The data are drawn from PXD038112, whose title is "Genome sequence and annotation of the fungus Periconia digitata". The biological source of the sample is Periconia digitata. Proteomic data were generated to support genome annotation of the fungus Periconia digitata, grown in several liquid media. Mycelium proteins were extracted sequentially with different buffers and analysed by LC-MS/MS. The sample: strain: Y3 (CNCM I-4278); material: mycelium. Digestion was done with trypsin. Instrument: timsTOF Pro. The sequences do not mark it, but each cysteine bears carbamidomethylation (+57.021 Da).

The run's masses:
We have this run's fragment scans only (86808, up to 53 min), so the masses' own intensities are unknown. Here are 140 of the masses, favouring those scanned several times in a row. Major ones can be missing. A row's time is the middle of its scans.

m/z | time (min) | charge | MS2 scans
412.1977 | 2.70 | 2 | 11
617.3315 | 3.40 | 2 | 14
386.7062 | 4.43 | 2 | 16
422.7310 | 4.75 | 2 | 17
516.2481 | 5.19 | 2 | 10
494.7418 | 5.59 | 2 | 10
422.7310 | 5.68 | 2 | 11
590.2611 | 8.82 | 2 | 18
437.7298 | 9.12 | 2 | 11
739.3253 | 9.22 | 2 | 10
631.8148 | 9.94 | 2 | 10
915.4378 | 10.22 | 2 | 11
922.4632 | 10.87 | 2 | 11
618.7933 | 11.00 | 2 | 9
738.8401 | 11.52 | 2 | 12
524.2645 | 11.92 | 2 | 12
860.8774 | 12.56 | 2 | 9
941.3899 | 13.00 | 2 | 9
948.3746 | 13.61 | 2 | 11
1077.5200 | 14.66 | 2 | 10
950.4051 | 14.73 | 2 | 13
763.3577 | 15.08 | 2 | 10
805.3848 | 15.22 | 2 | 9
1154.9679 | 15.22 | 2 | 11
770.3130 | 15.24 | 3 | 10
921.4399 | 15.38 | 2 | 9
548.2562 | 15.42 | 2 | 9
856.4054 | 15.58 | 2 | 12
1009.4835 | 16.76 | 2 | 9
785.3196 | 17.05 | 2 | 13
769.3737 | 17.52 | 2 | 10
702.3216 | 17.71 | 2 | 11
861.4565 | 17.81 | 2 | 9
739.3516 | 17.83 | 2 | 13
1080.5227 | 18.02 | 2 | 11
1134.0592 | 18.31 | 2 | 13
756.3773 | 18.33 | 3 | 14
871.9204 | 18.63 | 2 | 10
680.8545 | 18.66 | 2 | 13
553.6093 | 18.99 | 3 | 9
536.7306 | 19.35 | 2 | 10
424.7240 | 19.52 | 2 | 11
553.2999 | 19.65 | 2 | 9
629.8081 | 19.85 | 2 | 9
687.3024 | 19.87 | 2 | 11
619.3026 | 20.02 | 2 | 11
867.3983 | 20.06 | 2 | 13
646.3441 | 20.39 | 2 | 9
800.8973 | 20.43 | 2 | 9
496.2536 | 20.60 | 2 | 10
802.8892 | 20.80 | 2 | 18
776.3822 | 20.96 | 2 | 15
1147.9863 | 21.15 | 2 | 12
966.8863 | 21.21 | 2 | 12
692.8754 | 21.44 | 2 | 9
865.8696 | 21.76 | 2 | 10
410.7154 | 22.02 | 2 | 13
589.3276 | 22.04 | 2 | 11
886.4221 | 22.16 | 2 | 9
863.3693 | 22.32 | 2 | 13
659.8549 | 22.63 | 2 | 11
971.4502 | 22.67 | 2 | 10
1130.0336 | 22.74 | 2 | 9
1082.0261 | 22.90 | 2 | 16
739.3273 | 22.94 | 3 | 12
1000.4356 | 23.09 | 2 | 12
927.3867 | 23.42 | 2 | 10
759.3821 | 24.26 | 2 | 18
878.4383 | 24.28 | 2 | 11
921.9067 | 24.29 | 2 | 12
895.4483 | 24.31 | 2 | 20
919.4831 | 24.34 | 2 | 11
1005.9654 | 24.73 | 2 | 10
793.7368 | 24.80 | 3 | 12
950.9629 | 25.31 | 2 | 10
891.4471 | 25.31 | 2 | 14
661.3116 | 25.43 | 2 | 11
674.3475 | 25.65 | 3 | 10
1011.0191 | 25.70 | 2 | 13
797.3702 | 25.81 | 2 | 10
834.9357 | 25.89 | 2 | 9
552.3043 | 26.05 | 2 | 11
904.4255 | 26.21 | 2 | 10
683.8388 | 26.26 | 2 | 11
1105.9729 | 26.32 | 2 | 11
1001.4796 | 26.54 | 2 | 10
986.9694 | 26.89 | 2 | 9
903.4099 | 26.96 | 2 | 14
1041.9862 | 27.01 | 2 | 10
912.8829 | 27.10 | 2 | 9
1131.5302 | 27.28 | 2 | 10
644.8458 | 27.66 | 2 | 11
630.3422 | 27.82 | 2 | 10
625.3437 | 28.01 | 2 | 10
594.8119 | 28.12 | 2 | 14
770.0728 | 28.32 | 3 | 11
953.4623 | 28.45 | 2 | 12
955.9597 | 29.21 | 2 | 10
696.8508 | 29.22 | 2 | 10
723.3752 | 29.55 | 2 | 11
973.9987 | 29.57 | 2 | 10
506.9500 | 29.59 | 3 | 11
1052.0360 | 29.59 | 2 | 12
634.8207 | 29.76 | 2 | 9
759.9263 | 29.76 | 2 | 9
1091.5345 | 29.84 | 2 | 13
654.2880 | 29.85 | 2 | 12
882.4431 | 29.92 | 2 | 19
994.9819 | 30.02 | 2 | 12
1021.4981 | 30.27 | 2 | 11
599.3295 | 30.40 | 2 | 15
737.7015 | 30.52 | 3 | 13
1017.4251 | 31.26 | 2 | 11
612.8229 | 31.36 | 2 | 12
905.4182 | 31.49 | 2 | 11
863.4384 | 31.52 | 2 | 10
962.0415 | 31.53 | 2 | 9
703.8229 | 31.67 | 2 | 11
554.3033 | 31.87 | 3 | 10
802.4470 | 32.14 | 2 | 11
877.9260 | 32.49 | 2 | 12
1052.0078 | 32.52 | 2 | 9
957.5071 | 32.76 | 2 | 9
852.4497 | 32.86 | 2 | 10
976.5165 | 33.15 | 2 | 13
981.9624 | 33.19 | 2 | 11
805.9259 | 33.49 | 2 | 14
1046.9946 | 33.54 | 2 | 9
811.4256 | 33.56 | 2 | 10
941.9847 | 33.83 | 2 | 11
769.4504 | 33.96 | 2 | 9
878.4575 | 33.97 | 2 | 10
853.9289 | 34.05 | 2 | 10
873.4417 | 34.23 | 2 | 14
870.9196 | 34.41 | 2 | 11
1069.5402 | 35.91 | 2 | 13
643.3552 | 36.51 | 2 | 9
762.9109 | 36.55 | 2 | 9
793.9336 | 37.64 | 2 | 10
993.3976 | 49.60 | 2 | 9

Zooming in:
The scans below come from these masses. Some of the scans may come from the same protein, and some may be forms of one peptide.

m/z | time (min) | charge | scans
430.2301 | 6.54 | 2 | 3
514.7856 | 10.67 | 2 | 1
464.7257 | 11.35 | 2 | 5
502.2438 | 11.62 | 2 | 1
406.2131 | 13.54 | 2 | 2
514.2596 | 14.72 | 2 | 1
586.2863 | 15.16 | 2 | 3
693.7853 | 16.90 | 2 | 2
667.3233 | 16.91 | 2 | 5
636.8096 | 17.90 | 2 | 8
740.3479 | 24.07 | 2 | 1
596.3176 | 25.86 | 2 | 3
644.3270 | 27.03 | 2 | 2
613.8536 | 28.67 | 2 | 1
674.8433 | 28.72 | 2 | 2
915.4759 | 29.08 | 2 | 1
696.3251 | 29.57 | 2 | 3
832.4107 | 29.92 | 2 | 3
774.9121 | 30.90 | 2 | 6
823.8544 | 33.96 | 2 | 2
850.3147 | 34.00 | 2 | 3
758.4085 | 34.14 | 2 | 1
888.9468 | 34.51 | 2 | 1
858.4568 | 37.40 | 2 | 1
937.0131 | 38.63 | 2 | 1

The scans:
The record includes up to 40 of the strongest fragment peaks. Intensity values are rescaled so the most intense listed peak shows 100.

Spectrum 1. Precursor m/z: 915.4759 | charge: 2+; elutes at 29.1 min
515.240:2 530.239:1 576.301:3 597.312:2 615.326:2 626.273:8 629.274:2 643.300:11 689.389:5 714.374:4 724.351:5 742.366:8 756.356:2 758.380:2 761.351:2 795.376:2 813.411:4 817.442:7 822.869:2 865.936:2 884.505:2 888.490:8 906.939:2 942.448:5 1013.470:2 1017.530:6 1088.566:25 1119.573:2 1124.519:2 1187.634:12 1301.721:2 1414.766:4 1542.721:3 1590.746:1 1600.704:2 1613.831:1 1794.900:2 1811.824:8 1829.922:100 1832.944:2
Peak assignments: {"precursor": 1829.922, "y10": 1088.566, "y11": 1187.634, "b6": 643.300, "b7": 742.366, "b6-NH3": 626.273, "y8": 888.490, "y7": 817.442, "y9": 1017.530, "y6": 689.389, "b7-H2O": 724.351, "b9": 942.448, "b8": 813.411, "y13": 1414.766, "a7": 714.374, "y5": 576.301, "precursor-NH3++": 906.939, "b10": 1013.470, "b11-NH3": 1124.519, "y15": 1613.831}
Candidates: {"SEAQNLVAEAQLSNVTR": "90%"}
From: Sphingolipid long chain base-responsive protein LSP1 (PDIGIT_LOCUS8067, A0A9W4UHA1)

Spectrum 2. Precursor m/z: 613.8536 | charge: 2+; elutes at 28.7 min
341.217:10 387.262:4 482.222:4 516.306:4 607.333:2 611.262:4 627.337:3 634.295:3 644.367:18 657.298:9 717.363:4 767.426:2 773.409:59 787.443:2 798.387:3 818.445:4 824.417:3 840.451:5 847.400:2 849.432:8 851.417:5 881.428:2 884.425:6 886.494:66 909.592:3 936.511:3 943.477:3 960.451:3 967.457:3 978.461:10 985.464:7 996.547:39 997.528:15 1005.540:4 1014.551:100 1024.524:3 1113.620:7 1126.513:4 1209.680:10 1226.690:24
Peak assignments: {"y8": 1014.551, "y7": 886.494, "y6": 773.409, "y8-H2O": 996.547, "y5": 644.367, "y8-NH3": 997.528, "b3": 341.217, "y9": 1113.620, "b7": 840.451, "y4": 516.306, "y5-NH3": 627.337}
Candidates: {"LVQLEQELVR": "99%"}
From: Sphingolipid long chain base-responsive protein LSP1 (PDIGIT_LOCUS8067, A0A9W4UHA1)

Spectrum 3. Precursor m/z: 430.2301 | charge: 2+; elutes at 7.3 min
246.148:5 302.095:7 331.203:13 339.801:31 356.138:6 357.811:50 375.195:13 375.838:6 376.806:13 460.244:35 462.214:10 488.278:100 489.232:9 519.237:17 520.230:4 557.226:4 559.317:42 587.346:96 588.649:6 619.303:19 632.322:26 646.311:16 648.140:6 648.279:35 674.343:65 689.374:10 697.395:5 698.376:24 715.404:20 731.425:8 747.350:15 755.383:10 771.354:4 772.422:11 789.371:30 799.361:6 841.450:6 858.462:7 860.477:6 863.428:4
Peak assignments: {"y4": 488.278, "y5": 587.346, "y6-NH3": 698.376, "y6": 715.404, "y3": 375.195, "y7": 772.422, "y6-H2O": 697.395}
Candidates: {"SGQVLEAR": "99%"}
From: Vacuolar proton pump subunit B (PDIGIT_LOCUS1284, A0A9W4U5X3)

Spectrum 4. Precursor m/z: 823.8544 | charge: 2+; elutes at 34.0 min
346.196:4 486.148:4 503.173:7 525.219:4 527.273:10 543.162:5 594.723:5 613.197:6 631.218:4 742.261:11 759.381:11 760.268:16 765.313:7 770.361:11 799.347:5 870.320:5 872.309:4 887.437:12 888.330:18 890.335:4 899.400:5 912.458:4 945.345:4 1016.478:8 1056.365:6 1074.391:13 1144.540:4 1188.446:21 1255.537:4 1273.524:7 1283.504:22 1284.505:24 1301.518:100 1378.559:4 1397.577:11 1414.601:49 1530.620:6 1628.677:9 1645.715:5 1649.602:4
Peak assignments: {"b13": 1301.518, "b14": 1414.601, "b13-NH3": 1284.505, "b13-H2O": 1283.504, "b12": 1188.446, "b9": 888.330, "b8": 760.268, "b11": 1074.391, "y8": 887.437, "y7": 759.381, "b14-NH3": 1397.577, "b8-H2O": 742.261, "y9": 1016.478, "a13": 1273.524, "b5": 503.173, "b11-H2O": 1056.365, "b9-H2O": 870.320, "b6-NH3": 543.162, "b5-NH3": 486.148, "y11": 1144.540, "b7": 631.218, "y3": 346.196, "b10": 945.345}
Candidates: {"DNSGEGAEQGENLIDV": "99%"}
From: Vacuolar proton pump subunit B (PDIGIT_LOCUS1284, A0A9W4U5X3)

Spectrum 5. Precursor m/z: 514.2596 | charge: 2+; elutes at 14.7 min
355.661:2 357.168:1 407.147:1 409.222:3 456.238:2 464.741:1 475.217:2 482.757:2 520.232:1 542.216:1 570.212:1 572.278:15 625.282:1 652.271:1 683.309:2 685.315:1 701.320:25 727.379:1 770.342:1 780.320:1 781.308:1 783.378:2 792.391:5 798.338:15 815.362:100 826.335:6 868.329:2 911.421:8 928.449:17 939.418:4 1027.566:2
Peak assignments: {"y6": 815.362, "y5": 701.320, "y7": 928.449, "y6-NH3": 798.338, "y4": 572.278, "y7-NH3": 911.421, "y3": 409.222, "b4": 456.238, "y5-H2O": 683.309, "int. NEYY": 570.212}
Candidates: {"VLNEYYAR": "99%"}
From: Vacuolar proton pump subunit B (PDIGIT_LOCUS1284, A0A9W4U5X3)

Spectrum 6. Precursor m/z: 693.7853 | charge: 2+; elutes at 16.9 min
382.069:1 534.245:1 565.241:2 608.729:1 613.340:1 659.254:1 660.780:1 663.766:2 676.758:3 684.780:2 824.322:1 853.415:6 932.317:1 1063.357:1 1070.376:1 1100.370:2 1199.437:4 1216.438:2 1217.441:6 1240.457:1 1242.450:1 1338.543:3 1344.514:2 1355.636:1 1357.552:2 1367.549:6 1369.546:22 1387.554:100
Peak assignments: {"y11-NH3": 1199.437, "precursor-H2O++": 684.780, "y10-NH3": 1100.370, "y11": 1216.438, "y5": 565.241, "b12": 1240.457, "y11++": 608.729}
Candidates: {"AVVGEEALSSEDK plus an iron(III) ion in place of three protons (+52.911 Da), site not determined": "40%"}
From: Vacuolar proton pump subunit B (PDIGIT_LOCUS1284, A0A9W4U5X3), if the peptide is right

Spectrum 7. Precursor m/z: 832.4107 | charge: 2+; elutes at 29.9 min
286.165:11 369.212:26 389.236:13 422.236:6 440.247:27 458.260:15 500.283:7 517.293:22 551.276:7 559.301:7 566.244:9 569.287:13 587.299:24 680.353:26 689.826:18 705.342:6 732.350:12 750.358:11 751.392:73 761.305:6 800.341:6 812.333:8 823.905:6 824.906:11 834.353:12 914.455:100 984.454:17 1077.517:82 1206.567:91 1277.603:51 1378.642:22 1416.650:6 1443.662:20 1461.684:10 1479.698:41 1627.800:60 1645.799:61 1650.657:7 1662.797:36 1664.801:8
Peak assignments: {"y7": 914.455, "y9": 1206.567, "y8": 1077.517, "y6": 751.392, "y10": 1277.603, "y12": 1479.698, "b5-H2O": 440.247, "b4-H2O": 369.212, "y5": 680.353, "b6": 587.299, "y4": 517.293, "y11": 1378.642, "y11++": 689.826, "b9": 984.454, "b5": 458.260, "b6-H2O": 569.287, "y3": 389.236, "b7-H2O": 732.350, "b7": 750.358, "y12-H2O": 1461.684, "a6": 559.301, "precursor-NH3++": 823.905}
Candidates: {"ALTTAEYYAYQLEK": "99%"}
From: Vacuolar proton pump subunit B (PDIGIT_LOCUS1284, A0A9W4U5X3)

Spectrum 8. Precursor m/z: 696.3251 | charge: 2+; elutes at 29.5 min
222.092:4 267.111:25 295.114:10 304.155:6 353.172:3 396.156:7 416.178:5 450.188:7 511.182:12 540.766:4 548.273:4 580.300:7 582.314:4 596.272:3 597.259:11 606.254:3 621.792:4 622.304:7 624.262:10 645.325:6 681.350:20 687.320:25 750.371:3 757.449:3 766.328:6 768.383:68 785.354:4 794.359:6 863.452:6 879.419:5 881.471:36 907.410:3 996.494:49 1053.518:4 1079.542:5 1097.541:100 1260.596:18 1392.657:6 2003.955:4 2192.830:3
Peak assignments: {"y9": 1097.541, "y6": 768.383, "y8": 996.494, "y7": 881.471, "precursor-H2O++": 687.320, "a2": 267.111, "y5": 681.350, "y10": 1260.596, "b4": 511.182, "b2": 295.114, "b5": 624.262, "y4": 580.300, "y3-NH3": 450.188, "b3": 396.156, "y7-H2O": 863.452, "y2": 304.155, "y9-H2O": 1079.542, "y9-NH3++": 540.766, "y10-H2O++": 621.792, "y6-H2O": 750.371, "b5-H2O": 606.254, "b8-H2O": 907.410, "a5": 596.272}
Candidates: {"MYTDLSTIYER": "99%"}
From: Vacuolar proton pump subunit B (PDIGIT_LOCUS1284, A0A9W4U5X3)

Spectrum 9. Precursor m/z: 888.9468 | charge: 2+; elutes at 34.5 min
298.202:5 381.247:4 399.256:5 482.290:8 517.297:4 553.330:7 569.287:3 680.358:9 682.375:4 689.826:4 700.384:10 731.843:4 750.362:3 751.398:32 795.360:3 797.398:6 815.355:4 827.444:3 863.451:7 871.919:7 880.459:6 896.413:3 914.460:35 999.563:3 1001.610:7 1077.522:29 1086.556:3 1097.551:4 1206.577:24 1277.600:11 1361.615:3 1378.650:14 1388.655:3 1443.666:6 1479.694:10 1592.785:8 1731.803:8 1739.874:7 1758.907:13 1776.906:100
Against scan 7, the neutral mass is about 113.07 Da heavier. The peaks in common include scan 7's y6, y7, y8, y9, y10, y11, y11++ and y12. Moved by the same mass: scan 7's b6 to 700.384 (b7 here), b9 to 1097.551 (b10 here).
Peak assignments: {"precursor": 1776.906, "y7": 914.460, "y6": 751.398, "y8": 1077.522, "y9": 1206.577, "y11": 1378.650, "y10": 1277.600, "b7": 700.384, "y12": 1479.694, "y5": 680.358, "y13": 1592.785, "b5-H2O": 482.290, "b8": 863.451, "b6-H2O": 553.330, "b4": 399.256, "b7-H2O": 682.375, "b4-H2O": 381.247, "b10": 1097.551, "y4": 517.297, "y11++": 689.826, "y12-NH3++": 731.843, "b12": 1388.655, "y11-NH3": 1361.615}
Candidates: {"LALTTAEYYAYQLEK": "99%"}
From: Vacuolar proton pump subunit B (PDIGIT_LOCUS1284, A0A9W4U5X3)

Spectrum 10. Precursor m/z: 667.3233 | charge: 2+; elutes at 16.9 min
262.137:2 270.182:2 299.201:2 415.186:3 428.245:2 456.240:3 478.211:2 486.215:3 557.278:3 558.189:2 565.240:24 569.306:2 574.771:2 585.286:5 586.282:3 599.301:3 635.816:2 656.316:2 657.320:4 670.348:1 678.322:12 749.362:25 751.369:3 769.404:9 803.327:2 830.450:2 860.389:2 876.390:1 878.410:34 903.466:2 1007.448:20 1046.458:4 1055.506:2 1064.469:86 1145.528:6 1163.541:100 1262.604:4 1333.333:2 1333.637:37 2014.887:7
Peak assignments: {"y11": 1163.541, "y10": 1064.469, "precursor": 1333.637, "y8": 878.410, "y7": 749.362, "y5": 565.240, "y9": 1007.448, "y6": 678.322, "b8": 769.404, "y11-H2O": 1145.528, "b6": 585.286, "y12": 1262.604, "y10-H2O": 1046.458, "b5": 456.240, "y8-H2O": 860.389, "a5": 428.245, "b3": 270.182, "b7": 656.316, "y4": 478.211, "y2": 262.137}
Candidates: {"AVVGEEALSSEDK": "99%"}
From: Vacuolar proton pump subunit B (PDIGIT_LOCUS1284, A0A9W4U5X3)

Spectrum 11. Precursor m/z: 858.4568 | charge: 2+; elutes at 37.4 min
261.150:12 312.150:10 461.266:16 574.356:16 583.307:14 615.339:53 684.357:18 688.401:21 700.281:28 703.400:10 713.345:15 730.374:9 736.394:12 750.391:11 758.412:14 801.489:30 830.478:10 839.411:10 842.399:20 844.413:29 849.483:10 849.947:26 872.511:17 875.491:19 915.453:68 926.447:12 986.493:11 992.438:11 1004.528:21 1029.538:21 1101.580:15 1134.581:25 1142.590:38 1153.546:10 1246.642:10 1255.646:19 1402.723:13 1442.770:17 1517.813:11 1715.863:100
Peak assignments: {"y8": 915.453, "y5": 615.339, "y10": 1142.590, "b7": 801.489, "y7": 844.413, "precursor-NH3++": 849.947, "b6": 688.401, "y11": 1255.646, "b8": 872.511, "b5": 574.356, "y6-NH3": 713.345, "b10": 1101.580, "y13++": 758.412, "y12": 1402.723, "y6": 730.374}
Candidates: {"VTLFLNLANDPTIER": "99%"}
From: Vacuolar proton pump subunit B (PDIGIT_LOCUS1284, A0A9W4U5X3)

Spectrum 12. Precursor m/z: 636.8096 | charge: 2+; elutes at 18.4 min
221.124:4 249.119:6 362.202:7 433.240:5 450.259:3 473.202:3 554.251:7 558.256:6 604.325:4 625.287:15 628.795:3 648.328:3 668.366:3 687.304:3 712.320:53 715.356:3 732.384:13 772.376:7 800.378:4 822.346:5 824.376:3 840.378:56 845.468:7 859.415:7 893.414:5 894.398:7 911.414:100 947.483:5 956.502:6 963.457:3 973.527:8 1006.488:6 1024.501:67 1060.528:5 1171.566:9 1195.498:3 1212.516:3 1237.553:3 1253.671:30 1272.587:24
Peak assignments: {"y8": 911.414, "y9": 1024.501, "y7": 840.378, "y6": 712.320, "y5": 625.287, "y10": 1171.566, "y4": 554.251, "y8-NH3": 894.398, "b3": 362.202, "y9-H2O": 1006.488, "b2": 249.119, "y8-H2O": 893.414, "b4": 433.240, "a2": 221.124, "b6": 648.328}
Candidates: {"TFIAQSAYESR": "99%"}
From: Vacuolar proton pump subunit B (PDIGIT_LOCUS1284, A0A9W4U5X3)

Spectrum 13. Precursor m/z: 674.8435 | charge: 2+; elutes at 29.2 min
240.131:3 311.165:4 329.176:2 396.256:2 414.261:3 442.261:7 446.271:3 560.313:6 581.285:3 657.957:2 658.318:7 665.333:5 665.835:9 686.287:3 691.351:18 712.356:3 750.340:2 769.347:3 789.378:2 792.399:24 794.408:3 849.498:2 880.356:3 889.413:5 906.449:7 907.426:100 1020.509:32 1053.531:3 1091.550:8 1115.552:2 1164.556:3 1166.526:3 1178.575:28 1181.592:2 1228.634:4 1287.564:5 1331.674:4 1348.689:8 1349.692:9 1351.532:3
Peak assignments: {"y8": 907.426, "y9": 1020.509, "y11": 1178.575, "y7": 792.399, "y6": 691.351, "precursor-H2O++": 665.835, "precursor isotope": 1349.692, "y10": 1091.550, "precursor": 1348.689, "b5": 442.261, "y5": 560.313, "y8-H2O": 889.413, "b3-H2O": 240.131, "y4": 446.271, "y11-NH3++": 581.285, "b8": 789.378, "b4": 329.176}
Candidates: {"GISAIDTMNSIAR": "99%"}
From: Vacuolar proton pump subunit B (PDIGIT_LOCUS1284, A0A9W4U5X3)

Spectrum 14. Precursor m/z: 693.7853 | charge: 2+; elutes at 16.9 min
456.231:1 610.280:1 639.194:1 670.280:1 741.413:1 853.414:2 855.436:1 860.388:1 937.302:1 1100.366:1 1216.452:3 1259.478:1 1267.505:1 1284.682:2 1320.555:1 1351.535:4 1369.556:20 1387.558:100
Peak assignments: {"y11": 1216.452, "y10-NH3": 1100.366, "y8-H2O": 860.388}
Candidates: {"AVVGEEALSSEDK + an iron(III) ion in place of three protons (+52.911 Da) (site open)": "40%"}
From: Vacuolar proton pump subunit B (PDIGIT_LOCUS1284, A0A9W4U5X3), if the peptide is right

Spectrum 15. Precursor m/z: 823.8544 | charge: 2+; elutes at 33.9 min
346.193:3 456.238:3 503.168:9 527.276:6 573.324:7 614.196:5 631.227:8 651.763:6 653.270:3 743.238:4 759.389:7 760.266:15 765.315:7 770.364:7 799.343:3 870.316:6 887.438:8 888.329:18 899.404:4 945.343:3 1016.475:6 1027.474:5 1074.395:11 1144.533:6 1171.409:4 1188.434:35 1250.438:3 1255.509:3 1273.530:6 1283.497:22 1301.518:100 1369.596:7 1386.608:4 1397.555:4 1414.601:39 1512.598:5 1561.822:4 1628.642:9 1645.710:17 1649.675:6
Same precursor as scan 4 and at about the same time. Shared peaks include that scan's b12, b13, b14, y3, y7, y8, y9 and y11.
Peak assignments: {"b13": 1301.518, "b14": 1414.601, "b12": 1188.434, "b13-H2O": 1283.497, "b9": 888.329, "b8": 760.266, "b11": 1074.395, "b5": 503.168, "y8": 887.438, "b7": 631.227, "y5": 573.324, "y7": 759.389, "b9-H2O": 870.316, "y11": 1144.533, "y9": 1016.475, "b15-NH3": 1512.598, "b7-NH3": 614.196, "b8-NH3": 743.238, "a14": 1386.608, "b14-NH3": 1397.555, "b12-NH3": 1171.409, "b10": 945.343, "y3": 346.193}
Candidates: {"DNSGEGAEQGENLIDV": "99%"}
From: Vacuolar proton pump subunit B (PDIGIT_LOCUS1284, A0A9W4U5X3)

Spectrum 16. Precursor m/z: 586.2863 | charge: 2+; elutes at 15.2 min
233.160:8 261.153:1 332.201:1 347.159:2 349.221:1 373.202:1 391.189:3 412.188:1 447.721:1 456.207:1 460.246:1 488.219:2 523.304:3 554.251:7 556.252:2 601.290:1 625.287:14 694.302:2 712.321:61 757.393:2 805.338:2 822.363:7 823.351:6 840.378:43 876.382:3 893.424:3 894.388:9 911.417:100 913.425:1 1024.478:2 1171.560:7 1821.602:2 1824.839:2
Compared with scan 12, the neutral mass is about 101.05 Da lighter. Shared peaks include scan 12's y4, y5, y6, y7 and y8. Shifted by that mass: scan 12's b3 to 261.153 (b2 here).
Peak assignments: {"y8": 911.417, "y6": 712.321, "y7": 840.378, "y5": 625.287, "y8-NH3": 894.388, "a2": 233.160, "y4": 554.251, "precursor": 1171.560, "y7-H2O": 822.363, "y7-NH3": 823.351, "y3": 391.189, "y6-H2O": 694.302, "b2": 261.153, "y8++": 456.207, "b4": 460.246, "b6-NH3": 601.290}
Candidates: {"FIAQSAYESR": "99%"}
From: Vacuolar proton pump subunit B (PDIGIT_LOCUS1284, A0A9W4U5X3)

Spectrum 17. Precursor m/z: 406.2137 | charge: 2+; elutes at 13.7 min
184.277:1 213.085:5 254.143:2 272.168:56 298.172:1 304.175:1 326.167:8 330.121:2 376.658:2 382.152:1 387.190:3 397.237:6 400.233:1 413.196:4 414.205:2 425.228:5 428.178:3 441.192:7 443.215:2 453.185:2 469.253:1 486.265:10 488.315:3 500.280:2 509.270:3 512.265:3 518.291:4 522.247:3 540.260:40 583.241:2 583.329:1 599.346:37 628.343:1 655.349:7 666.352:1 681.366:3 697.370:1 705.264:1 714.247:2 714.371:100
Peak assignments: {"y6": 714.371, "y2": 272.168, "b5": 540.260, "y5": 599.346, "y4": 486.265, "b3": 326.167, "b2": 213.085, "y3": 387.190, "a5": 512.265, "b5-H2O": 522.247, "a3": 298.172}
Candidates: {"PDIVDPR": "70%"}
From: Vacuolar proton pump subunit B (PDIGIT_LOCUS1284, A0A9W4U5X3), if the peptide is right

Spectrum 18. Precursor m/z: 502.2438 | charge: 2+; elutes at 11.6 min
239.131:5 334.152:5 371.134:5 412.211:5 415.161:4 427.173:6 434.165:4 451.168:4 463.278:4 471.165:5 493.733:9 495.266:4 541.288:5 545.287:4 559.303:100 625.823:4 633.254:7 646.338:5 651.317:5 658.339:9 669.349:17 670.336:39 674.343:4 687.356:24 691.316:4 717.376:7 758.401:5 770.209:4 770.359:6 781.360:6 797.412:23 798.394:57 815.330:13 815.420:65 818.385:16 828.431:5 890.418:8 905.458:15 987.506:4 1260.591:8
Peak assignments: {"y5": 559.303, "y7": 815.420, "y7-NH3": 798.394, "y6-NH3": 670.336, "y6": 687.356, "y7-H2O": 797.412, "y6-H2O": 669.349, "precursor-NH3++": 493.733, "b7": 770.359, "b4-H2O": 427.173, "y5-H2O": 541.288}
Candidates: {"GMQQPDLSK": "90%"}
From: Sphingolipid long chain base-responsive protein LSP1 (PDIGIT_LOCUS8067, A0A9W4UHA1)

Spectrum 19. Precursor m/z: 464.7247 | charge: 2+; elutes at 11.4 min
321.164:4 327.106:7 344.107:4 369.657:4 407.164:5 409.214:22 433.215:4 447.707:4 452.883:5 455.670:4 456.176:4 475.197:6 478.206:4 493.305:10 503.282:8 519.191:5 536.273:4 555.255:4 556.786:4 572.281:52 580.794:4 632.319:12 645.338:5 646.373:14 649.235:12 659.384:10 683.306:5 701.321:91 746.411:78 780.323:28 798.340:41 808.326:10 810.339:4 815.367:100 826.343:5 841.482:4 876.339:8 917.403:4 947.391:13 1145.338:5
Compared with scan 5, this peptide measures about 99.07 Da lighter. Recurring here: that scan's y3, y4, y5 and y6.
Peak assignments: {"y6": 815.367, "y5": 701.321, "y4": 572.281, "y6-NH3": 798.340, "y3": 409.214, "b5": 683.306, "y4-NH3": 555.255, "int. EYY": 456.176}
Candidates: {"LNEYYAR": "99%"}
From: Vacuolar proton pump subunit B (PDIGIT_LOCUS1284, A0A9W4U5X3)

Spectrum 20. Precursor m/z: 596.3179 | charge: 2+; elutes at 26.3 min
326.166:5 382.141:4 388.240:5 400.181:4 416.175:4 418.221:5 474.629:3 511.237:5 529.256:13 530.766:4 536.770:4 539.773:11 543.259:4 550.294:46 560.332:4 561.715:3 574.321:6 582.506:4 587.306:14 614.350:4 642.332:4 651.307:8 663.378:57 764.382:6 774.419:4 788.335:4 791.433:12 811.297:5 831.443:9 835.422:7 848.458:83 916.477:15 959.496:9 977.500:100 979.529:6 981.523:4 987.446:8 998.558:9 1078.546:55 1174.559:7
Peak assignments: {"y8": 977.500, "y7": 848.458, "y5": 663.378, "y9": 1078.546, "y4": 550.294, "precursor-H2O++": 587.306, "b5": 529.256, "y6": 791.433, "y9++": 539.773, "y8-H2O": 959.496, "b3-H2O": 326.166, "a6": 614.350, "y9-H2O++": 530.766, "b6": 642.332, "int. TEGQ": 416.175, "y6-NH3": 774.419}
Candidates: {"ITEGQIFIDR": "99%"}
From: Vacuolar proton pump subunit B (PDIGIT_LOCUS1284, A0A9W4U5X3)

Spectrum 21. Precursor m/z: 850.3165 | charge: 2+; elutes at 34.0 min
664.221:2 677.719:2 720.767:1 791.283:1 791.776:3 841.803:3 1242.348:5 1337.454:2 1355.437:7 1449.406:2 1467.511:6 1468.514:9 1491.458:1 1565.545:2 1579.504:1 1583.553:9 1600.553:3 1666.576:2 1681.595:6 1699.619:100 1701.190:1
Peak assignments: {"precursor": 1699.619, "b14 isotope": 1468.514, "b14": 1467.511, "precursor-NH3++": 841.803, "b15-NH3": 1565.545}
Candidates: {"DNSGEGAEQGENLIDV plus an iron(III) ion in place of three protons (+52.911 Da), site not determined": "40%"}
From: Vacuolar proton pump subunit B (PDIGIT_LOCUS1284, A0A9W4U5X3), if the peptide is right

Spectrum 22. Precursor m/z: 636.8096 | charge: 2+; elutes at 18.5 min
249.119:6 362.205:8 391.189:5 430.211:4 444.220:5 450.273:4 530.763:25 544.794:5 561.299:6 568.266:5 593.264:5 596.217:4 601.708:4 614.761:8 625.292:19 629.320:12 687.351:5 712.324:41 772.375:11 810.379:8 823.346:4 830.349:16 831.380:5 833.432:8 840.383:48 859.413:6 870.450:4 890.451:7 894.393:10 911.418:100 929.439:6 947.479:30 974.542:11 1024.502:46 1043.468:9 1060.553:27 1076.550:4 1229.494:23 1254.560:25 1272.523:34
Same precursor as scan 12 and at about the same time. Shared peaks include that scan's b2, b3, y5, y6, y7, y8 and y9.
Peak assignments: {"y8": 911.418, "y7": 840.383, "y9": 1024.502, "y6": 712.324, "y5": 625.292, "y8-NH3": 894.393, "b3": 362.205, "b2": 249.119, "b5": 561.299, "y3": 391.189, "y7-NH3": 823.346}
Candidates: {"TFIAQSAYESR": "99%"}
From: Vacuolar proton pump subunit B (PDIGIT_LOCUS1284, A0A9W4U5X3)

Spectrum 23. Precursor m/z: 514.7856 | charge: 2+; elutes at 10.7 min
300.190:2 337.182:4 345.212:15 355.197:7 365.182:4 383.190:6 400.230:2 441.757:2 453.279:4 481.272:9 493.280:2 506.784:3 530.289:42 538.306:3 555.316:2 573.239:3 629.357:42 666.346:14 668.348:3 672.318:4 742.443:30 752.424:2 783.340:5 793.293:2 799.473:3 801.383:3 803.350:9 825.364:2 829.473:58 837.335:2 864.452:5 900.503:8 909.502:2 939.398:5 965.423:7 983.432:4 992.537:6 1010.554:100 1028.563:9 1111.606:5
Peak assignments: {"y8": 829.473, "y6": 629.357, "y5": 530.289, "y7": 742.443, "y3": 345.212, "b7-H2O": 666.346, "precursor": 1028.563, "b5-H2O": 481.272, "y9": 900.503, "b4-NH3": 383.190, "b9-H2O": 864.452, "y9-H2O++": 441.757, "int. SLV": 300.190}
Candidates: {"QASLVGQPTK": "99%"}
From: Vacuolar proton pump subunit B (PDIGIT_LOCUS1284, A0A9W4U5X3)

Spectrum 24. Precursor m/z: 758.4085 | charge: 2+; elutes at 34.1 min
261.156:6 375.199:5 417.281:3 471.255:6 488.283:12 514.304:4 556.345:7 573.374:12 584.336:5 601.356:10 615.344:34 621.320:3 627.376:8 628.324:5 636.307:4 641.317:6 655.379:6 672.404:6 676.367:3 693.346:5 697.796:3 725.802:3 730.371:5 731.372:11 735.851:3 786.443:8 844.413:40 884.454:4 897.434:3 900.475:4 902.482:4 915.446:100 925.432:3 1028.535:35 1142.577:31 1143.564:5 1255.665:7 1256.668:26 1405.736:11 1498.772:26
Relative to scan 11, this peptide measures about 200.10 Da lighter. Recurring here: scan 11's y5, y6, y7, y8, y10 and y11. Shifted by that mass: that scan's b8 to 672.404 (b6 here).
Peak assignments: {"y8": 915.446, "y7": 844.413, "y9": 1028.535, "y5": 615.344, "y10": 1142.577, "b4": 488.283, "b7": 786.443, "y11": 1255.665, "b6": 672.404, "b4-NH3": 471.255, "b6-NH3": 655.379, "b2": 261.156, "b5-NH3": 584.336, "y12-NH3++": 693.346, "y6": 730.371, "y11++": 628.324, "int. FLN": 375.199, "b8-NH3": 884.454, "y8-H2O": 897.434}
Candidates: {"LFLNLANDPTIER": "99%"}
From: Vacuolar proton pump subunit B (PDIGIT_LOCUS1284, A0A9W4U5X3)

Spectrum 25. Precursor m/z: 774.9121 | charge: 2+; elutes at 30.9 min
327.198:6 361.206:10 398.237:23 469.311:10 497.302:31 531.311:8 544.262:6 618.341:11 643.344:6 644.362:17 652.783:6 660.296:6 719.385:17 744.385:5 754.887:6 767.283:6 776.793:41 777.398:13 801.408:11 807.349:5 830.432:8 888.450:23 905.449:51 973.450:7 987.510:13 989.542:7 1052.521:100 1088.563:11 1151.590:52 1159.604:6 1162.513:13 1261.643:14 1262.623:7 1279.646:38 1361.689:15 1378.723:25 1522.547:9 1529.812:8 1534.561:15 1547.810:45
Peak assignments: {"y10": 1052.521, "y11": 1151.590, "y9": 905.449, "y12": 1279.646, "b5": 497.302, "y13": 1378.723, "b4": 398.237, "y7": 719.385, "b6": 644.362, "y13-NH3": 1361.689, "y12-H2O": 1261.643, "y6": 618.341, "a5": 469.311, "y3": 361.206, "y5": 531.311, "b8": 830.432, "y12-NH3": 1262.623, "int. VVQ": 327.198}
Candidates: {"AVVQVFEGTSGIDVK": "98%"}
From: Vacuolar proton pump subunit B (PDIGIT_LOCUS1284, A0A9W4U5X3)

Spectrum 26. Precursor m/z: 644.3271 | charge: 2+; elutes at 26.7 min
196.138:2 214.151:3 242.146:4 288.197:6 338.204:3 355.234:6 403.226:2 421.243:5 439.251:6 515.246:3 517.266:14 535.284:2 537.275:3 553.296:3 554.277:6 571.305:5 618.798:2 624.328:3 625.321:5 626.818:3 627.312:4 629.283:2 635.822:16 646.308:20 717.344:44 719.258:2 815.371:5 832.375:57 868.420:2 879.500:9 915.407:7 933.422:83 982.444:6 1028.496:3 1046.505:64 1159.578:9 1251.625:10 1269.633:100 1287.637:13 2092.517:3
Peak assignments: {"y8": 933.422, "y9": 1046.505, "y7": 832.375, "y6": 717.344, "y5": 646.308, "precursor-NH3++": 635.822, "y4": 517.266, "precursor": 1287.637, "y10": 1159.578, "y8-H2O": 915.407, "y2": 288.197, "b4-NH3": 439.251, "b5-NH3": 554.277, "b9-H2O": 982.444, "b3": 355.234, "b6-NH3": 625.321, "b5": 571.305, "b2": 242.146, "b6-H2O": 624.328, "b3-NH3": 338.204, "a2": 214.151, "y9-NH3++": 515.246, "b5-H2O": 553.296, "y9-H2O": 1028.496, "y3": 403.226, "y5-NH3": 629.283}
Candidates: {"QLLTDAENDLR": "99%"}
From: Sphingolipid long chain base-responsive protein LSP1 (PDIGIT_LOCUS8067, A0A9W4UHA1)

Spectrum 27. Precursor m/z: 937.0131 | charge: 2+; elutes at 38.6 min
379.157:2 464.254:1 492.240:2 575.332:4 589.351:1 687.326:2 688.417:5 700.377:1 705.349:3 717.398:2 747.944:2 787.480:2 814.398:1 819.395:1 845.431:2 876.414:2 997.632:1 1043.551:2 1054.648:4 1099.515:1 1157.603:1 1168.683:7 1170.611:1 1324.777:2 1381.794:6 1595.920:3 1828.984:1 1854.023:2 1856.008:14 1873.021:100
Peak assignments: {"precursor": 1873.021, "y11": 1168.683, "y14": 1381.794, "y6": 688.417, "y5": 575.332, "y10": 1054.648, "y16": 1595.920, "b7": 705.349, "y15++": 747.944, "b9": 876.414, "b4": 492.240, "y13": 1324.777, "b3": 379.157, "y7": 787.480, "b8": 819.395, "y9": 997.632}
Candidates: {"YNTIGGVNGPLVILESVK": "99%"}
From: Vacuolar proton pump subunit B (PDIGIT_LOCUS1284, A0A9W4U5X3)

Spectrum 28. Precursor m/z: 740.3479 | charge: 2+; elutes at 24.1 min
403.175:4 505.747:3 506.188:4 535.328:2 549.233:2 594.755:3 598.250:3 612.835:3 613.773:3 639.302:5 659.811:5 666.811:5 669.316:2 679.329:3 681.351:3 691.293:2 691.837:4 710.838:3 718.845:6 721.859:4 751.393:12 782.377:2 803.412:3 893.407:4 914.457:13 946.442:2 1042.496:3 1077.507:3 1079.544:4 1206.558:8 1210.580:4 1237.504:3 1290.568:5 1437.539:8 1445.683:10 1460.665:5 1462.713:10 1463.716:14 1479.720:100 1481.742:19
Relative to scan 7, this peptide measures about 184.13 Da lighter. Recurring here: scan 7's y6, y7, y8 and y9. Moved by the same mass: scan 7's b6 to 403.175 (b4 here).
Peak assignments: {"y7": 914.457, "y6": 751.393, "y9": 1206.558, "y10++": 639.302, "b4": 403.175, "y8": 1077.507}
Candidates: {"TTAEYYAYQLEK": "90%"}
From: Vacuolar proton pump subunit B (PDIGIT_LOCUS1284, A0A9W4U5X3)

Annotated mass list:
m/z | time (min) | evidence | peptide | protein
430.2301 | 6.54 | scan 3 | SGQVLEAR | Vacuolar proton pump subunit B (A0A9W4U5X3)
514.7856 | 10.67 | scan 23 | QASLVGQPTK | Vacuolar proton pump subunit B (A0A9W4U5X3)
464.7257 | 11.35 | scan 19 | LNEYYAR | Vacuolar proton pump subunit B (A0A9W4U5X3)
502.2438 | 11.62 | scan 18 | GMQQPDLSK | Sphingolipid long chain base-responsive protein LSP1 (A0A9W4UHA1)
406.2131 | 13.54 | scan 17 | PDIVDPR (uncertain) | Vacuolar proton pump subunit B (A0A9W4U5X3), if the peptide is right
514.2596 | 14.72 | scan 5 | VLNEYYAR | Vacuolar proton pump subunit B (A0A9W4U5X3)
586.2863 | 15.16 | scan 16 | FIAQSAYESR | Vacuolar proton pump subunit B (A0A9W4U5X3)
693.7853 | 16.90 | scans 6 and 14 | AVVGEEALSSEDK plus an iron(III) ion in place of three protons (+52.911 Da), site not determined (only a guess) | Vacuolar proton pump subunit B (A0A9W4U5X3), if the peptide is right
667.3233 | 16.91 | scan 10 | AVVGEEALSSEDK | Vacuolar proton pump subunit B (A0A9W4U5X3)
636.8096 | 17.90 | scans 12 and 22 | TFIAQSAYESR | Vacuolar proton pump subunit B (A0A9W4U5X3)
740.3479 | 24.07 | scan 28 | TTAEYYAYQLEK | Vacuolar proton pump subunit B (A0A9W4U5X3)
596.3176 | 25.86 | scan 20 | ITEGQIFIDR | Vacuolar proton pump subunit B (A0A9W4U5X3)
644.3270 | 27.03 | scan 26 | QLLTDAENDLR | Sphingolipid long chain base-responsive protein LSP1 (A0A9W4UHA1)
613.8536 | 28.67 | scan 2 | LVQLEQELVR | Sphingolipid long chain base-responsive protein LSP1 (A0A9W4UHA1)
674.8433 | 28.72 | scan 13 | GISAIDTMNSIAR | Vacuolar proton pump subunit B (A0A9W4U5X3)
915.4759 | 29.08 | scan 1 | SEAQNLVAEAQLSNVTR | Sphingolipid long chain base-responsive protein LSP1 (A0A9W4UHA1)
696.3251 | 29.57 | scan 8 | MYTDLSTIYER | Vacuolar proton pump subunit B (A0A9W4U5X3)
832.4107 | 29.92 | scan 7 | ALTTAEYYAYQLEK | Vacuolar proton pump subunit B (A0A9W4U5X3)
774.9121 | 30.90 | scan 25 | AVVQVFEGTSGIDVK | Vacuolar proton pump subunit B (A0A9W4U5X3)
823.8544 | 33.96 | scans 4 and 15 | DNSGEGAEQGENLIDV | Vacuolar proton pump subunit B (A0A9W4U5X3)
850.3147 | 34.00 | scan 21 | DNSGEGAEQGENLIDV with an iron(III) ion in place of three protons (+52.911 Da) (unlocalised) (only a guess) | Vacuolar proton pump subunit B (A0A9W4U5X3), if the peptide is right
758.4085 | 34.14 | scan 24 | LFLNLANDPTIER | Vacuolar proton pump subunit B (A0A9W4U5X3)
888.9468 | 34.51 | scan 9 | LALTTAEYYAYQLEK | Vacuolar proton pump subunit B (A0A9W4U5X3)
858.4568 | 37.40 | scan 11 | VTLFLNLANDPTIER | Vacuolar proton pump subunit B (A0A9W4U5X3)
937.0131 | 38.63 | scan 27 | YNTIGGVNGPLVILESVK | Vacuolar proton pump subunit B (A0A9W4U5X3)

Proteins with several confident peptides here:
- Scans 1, 2, 18 and 26: 4 peptides of Sphingolipid long chain base-responsive protein LSP1 (PDIGIT_LOCUS8067, A0A9W4UHA1). These scans cover residues 81-89, 200-226 and 283-293 of its 385 residues.
- Scans 3, 4, 5, 7, 8, 9, 10, 11, 12, 13, 15, 16, 19, 20, 22, 23, 24, 25, 27 and 28: 18 peptides of Vacuolar proton pump subunit B (PDIGIT_LOCUS1284, A0A9W4U5X3). These scans cover residues 18-35, 54-61, 65-79, 144-156, 180-189, 229-243, 249-263, 299-309, 344-353, 409-421, 433-443, 471-478 and 496-511 of its 511 residues. Scans 6, 14, 17 and 21 may belong here too.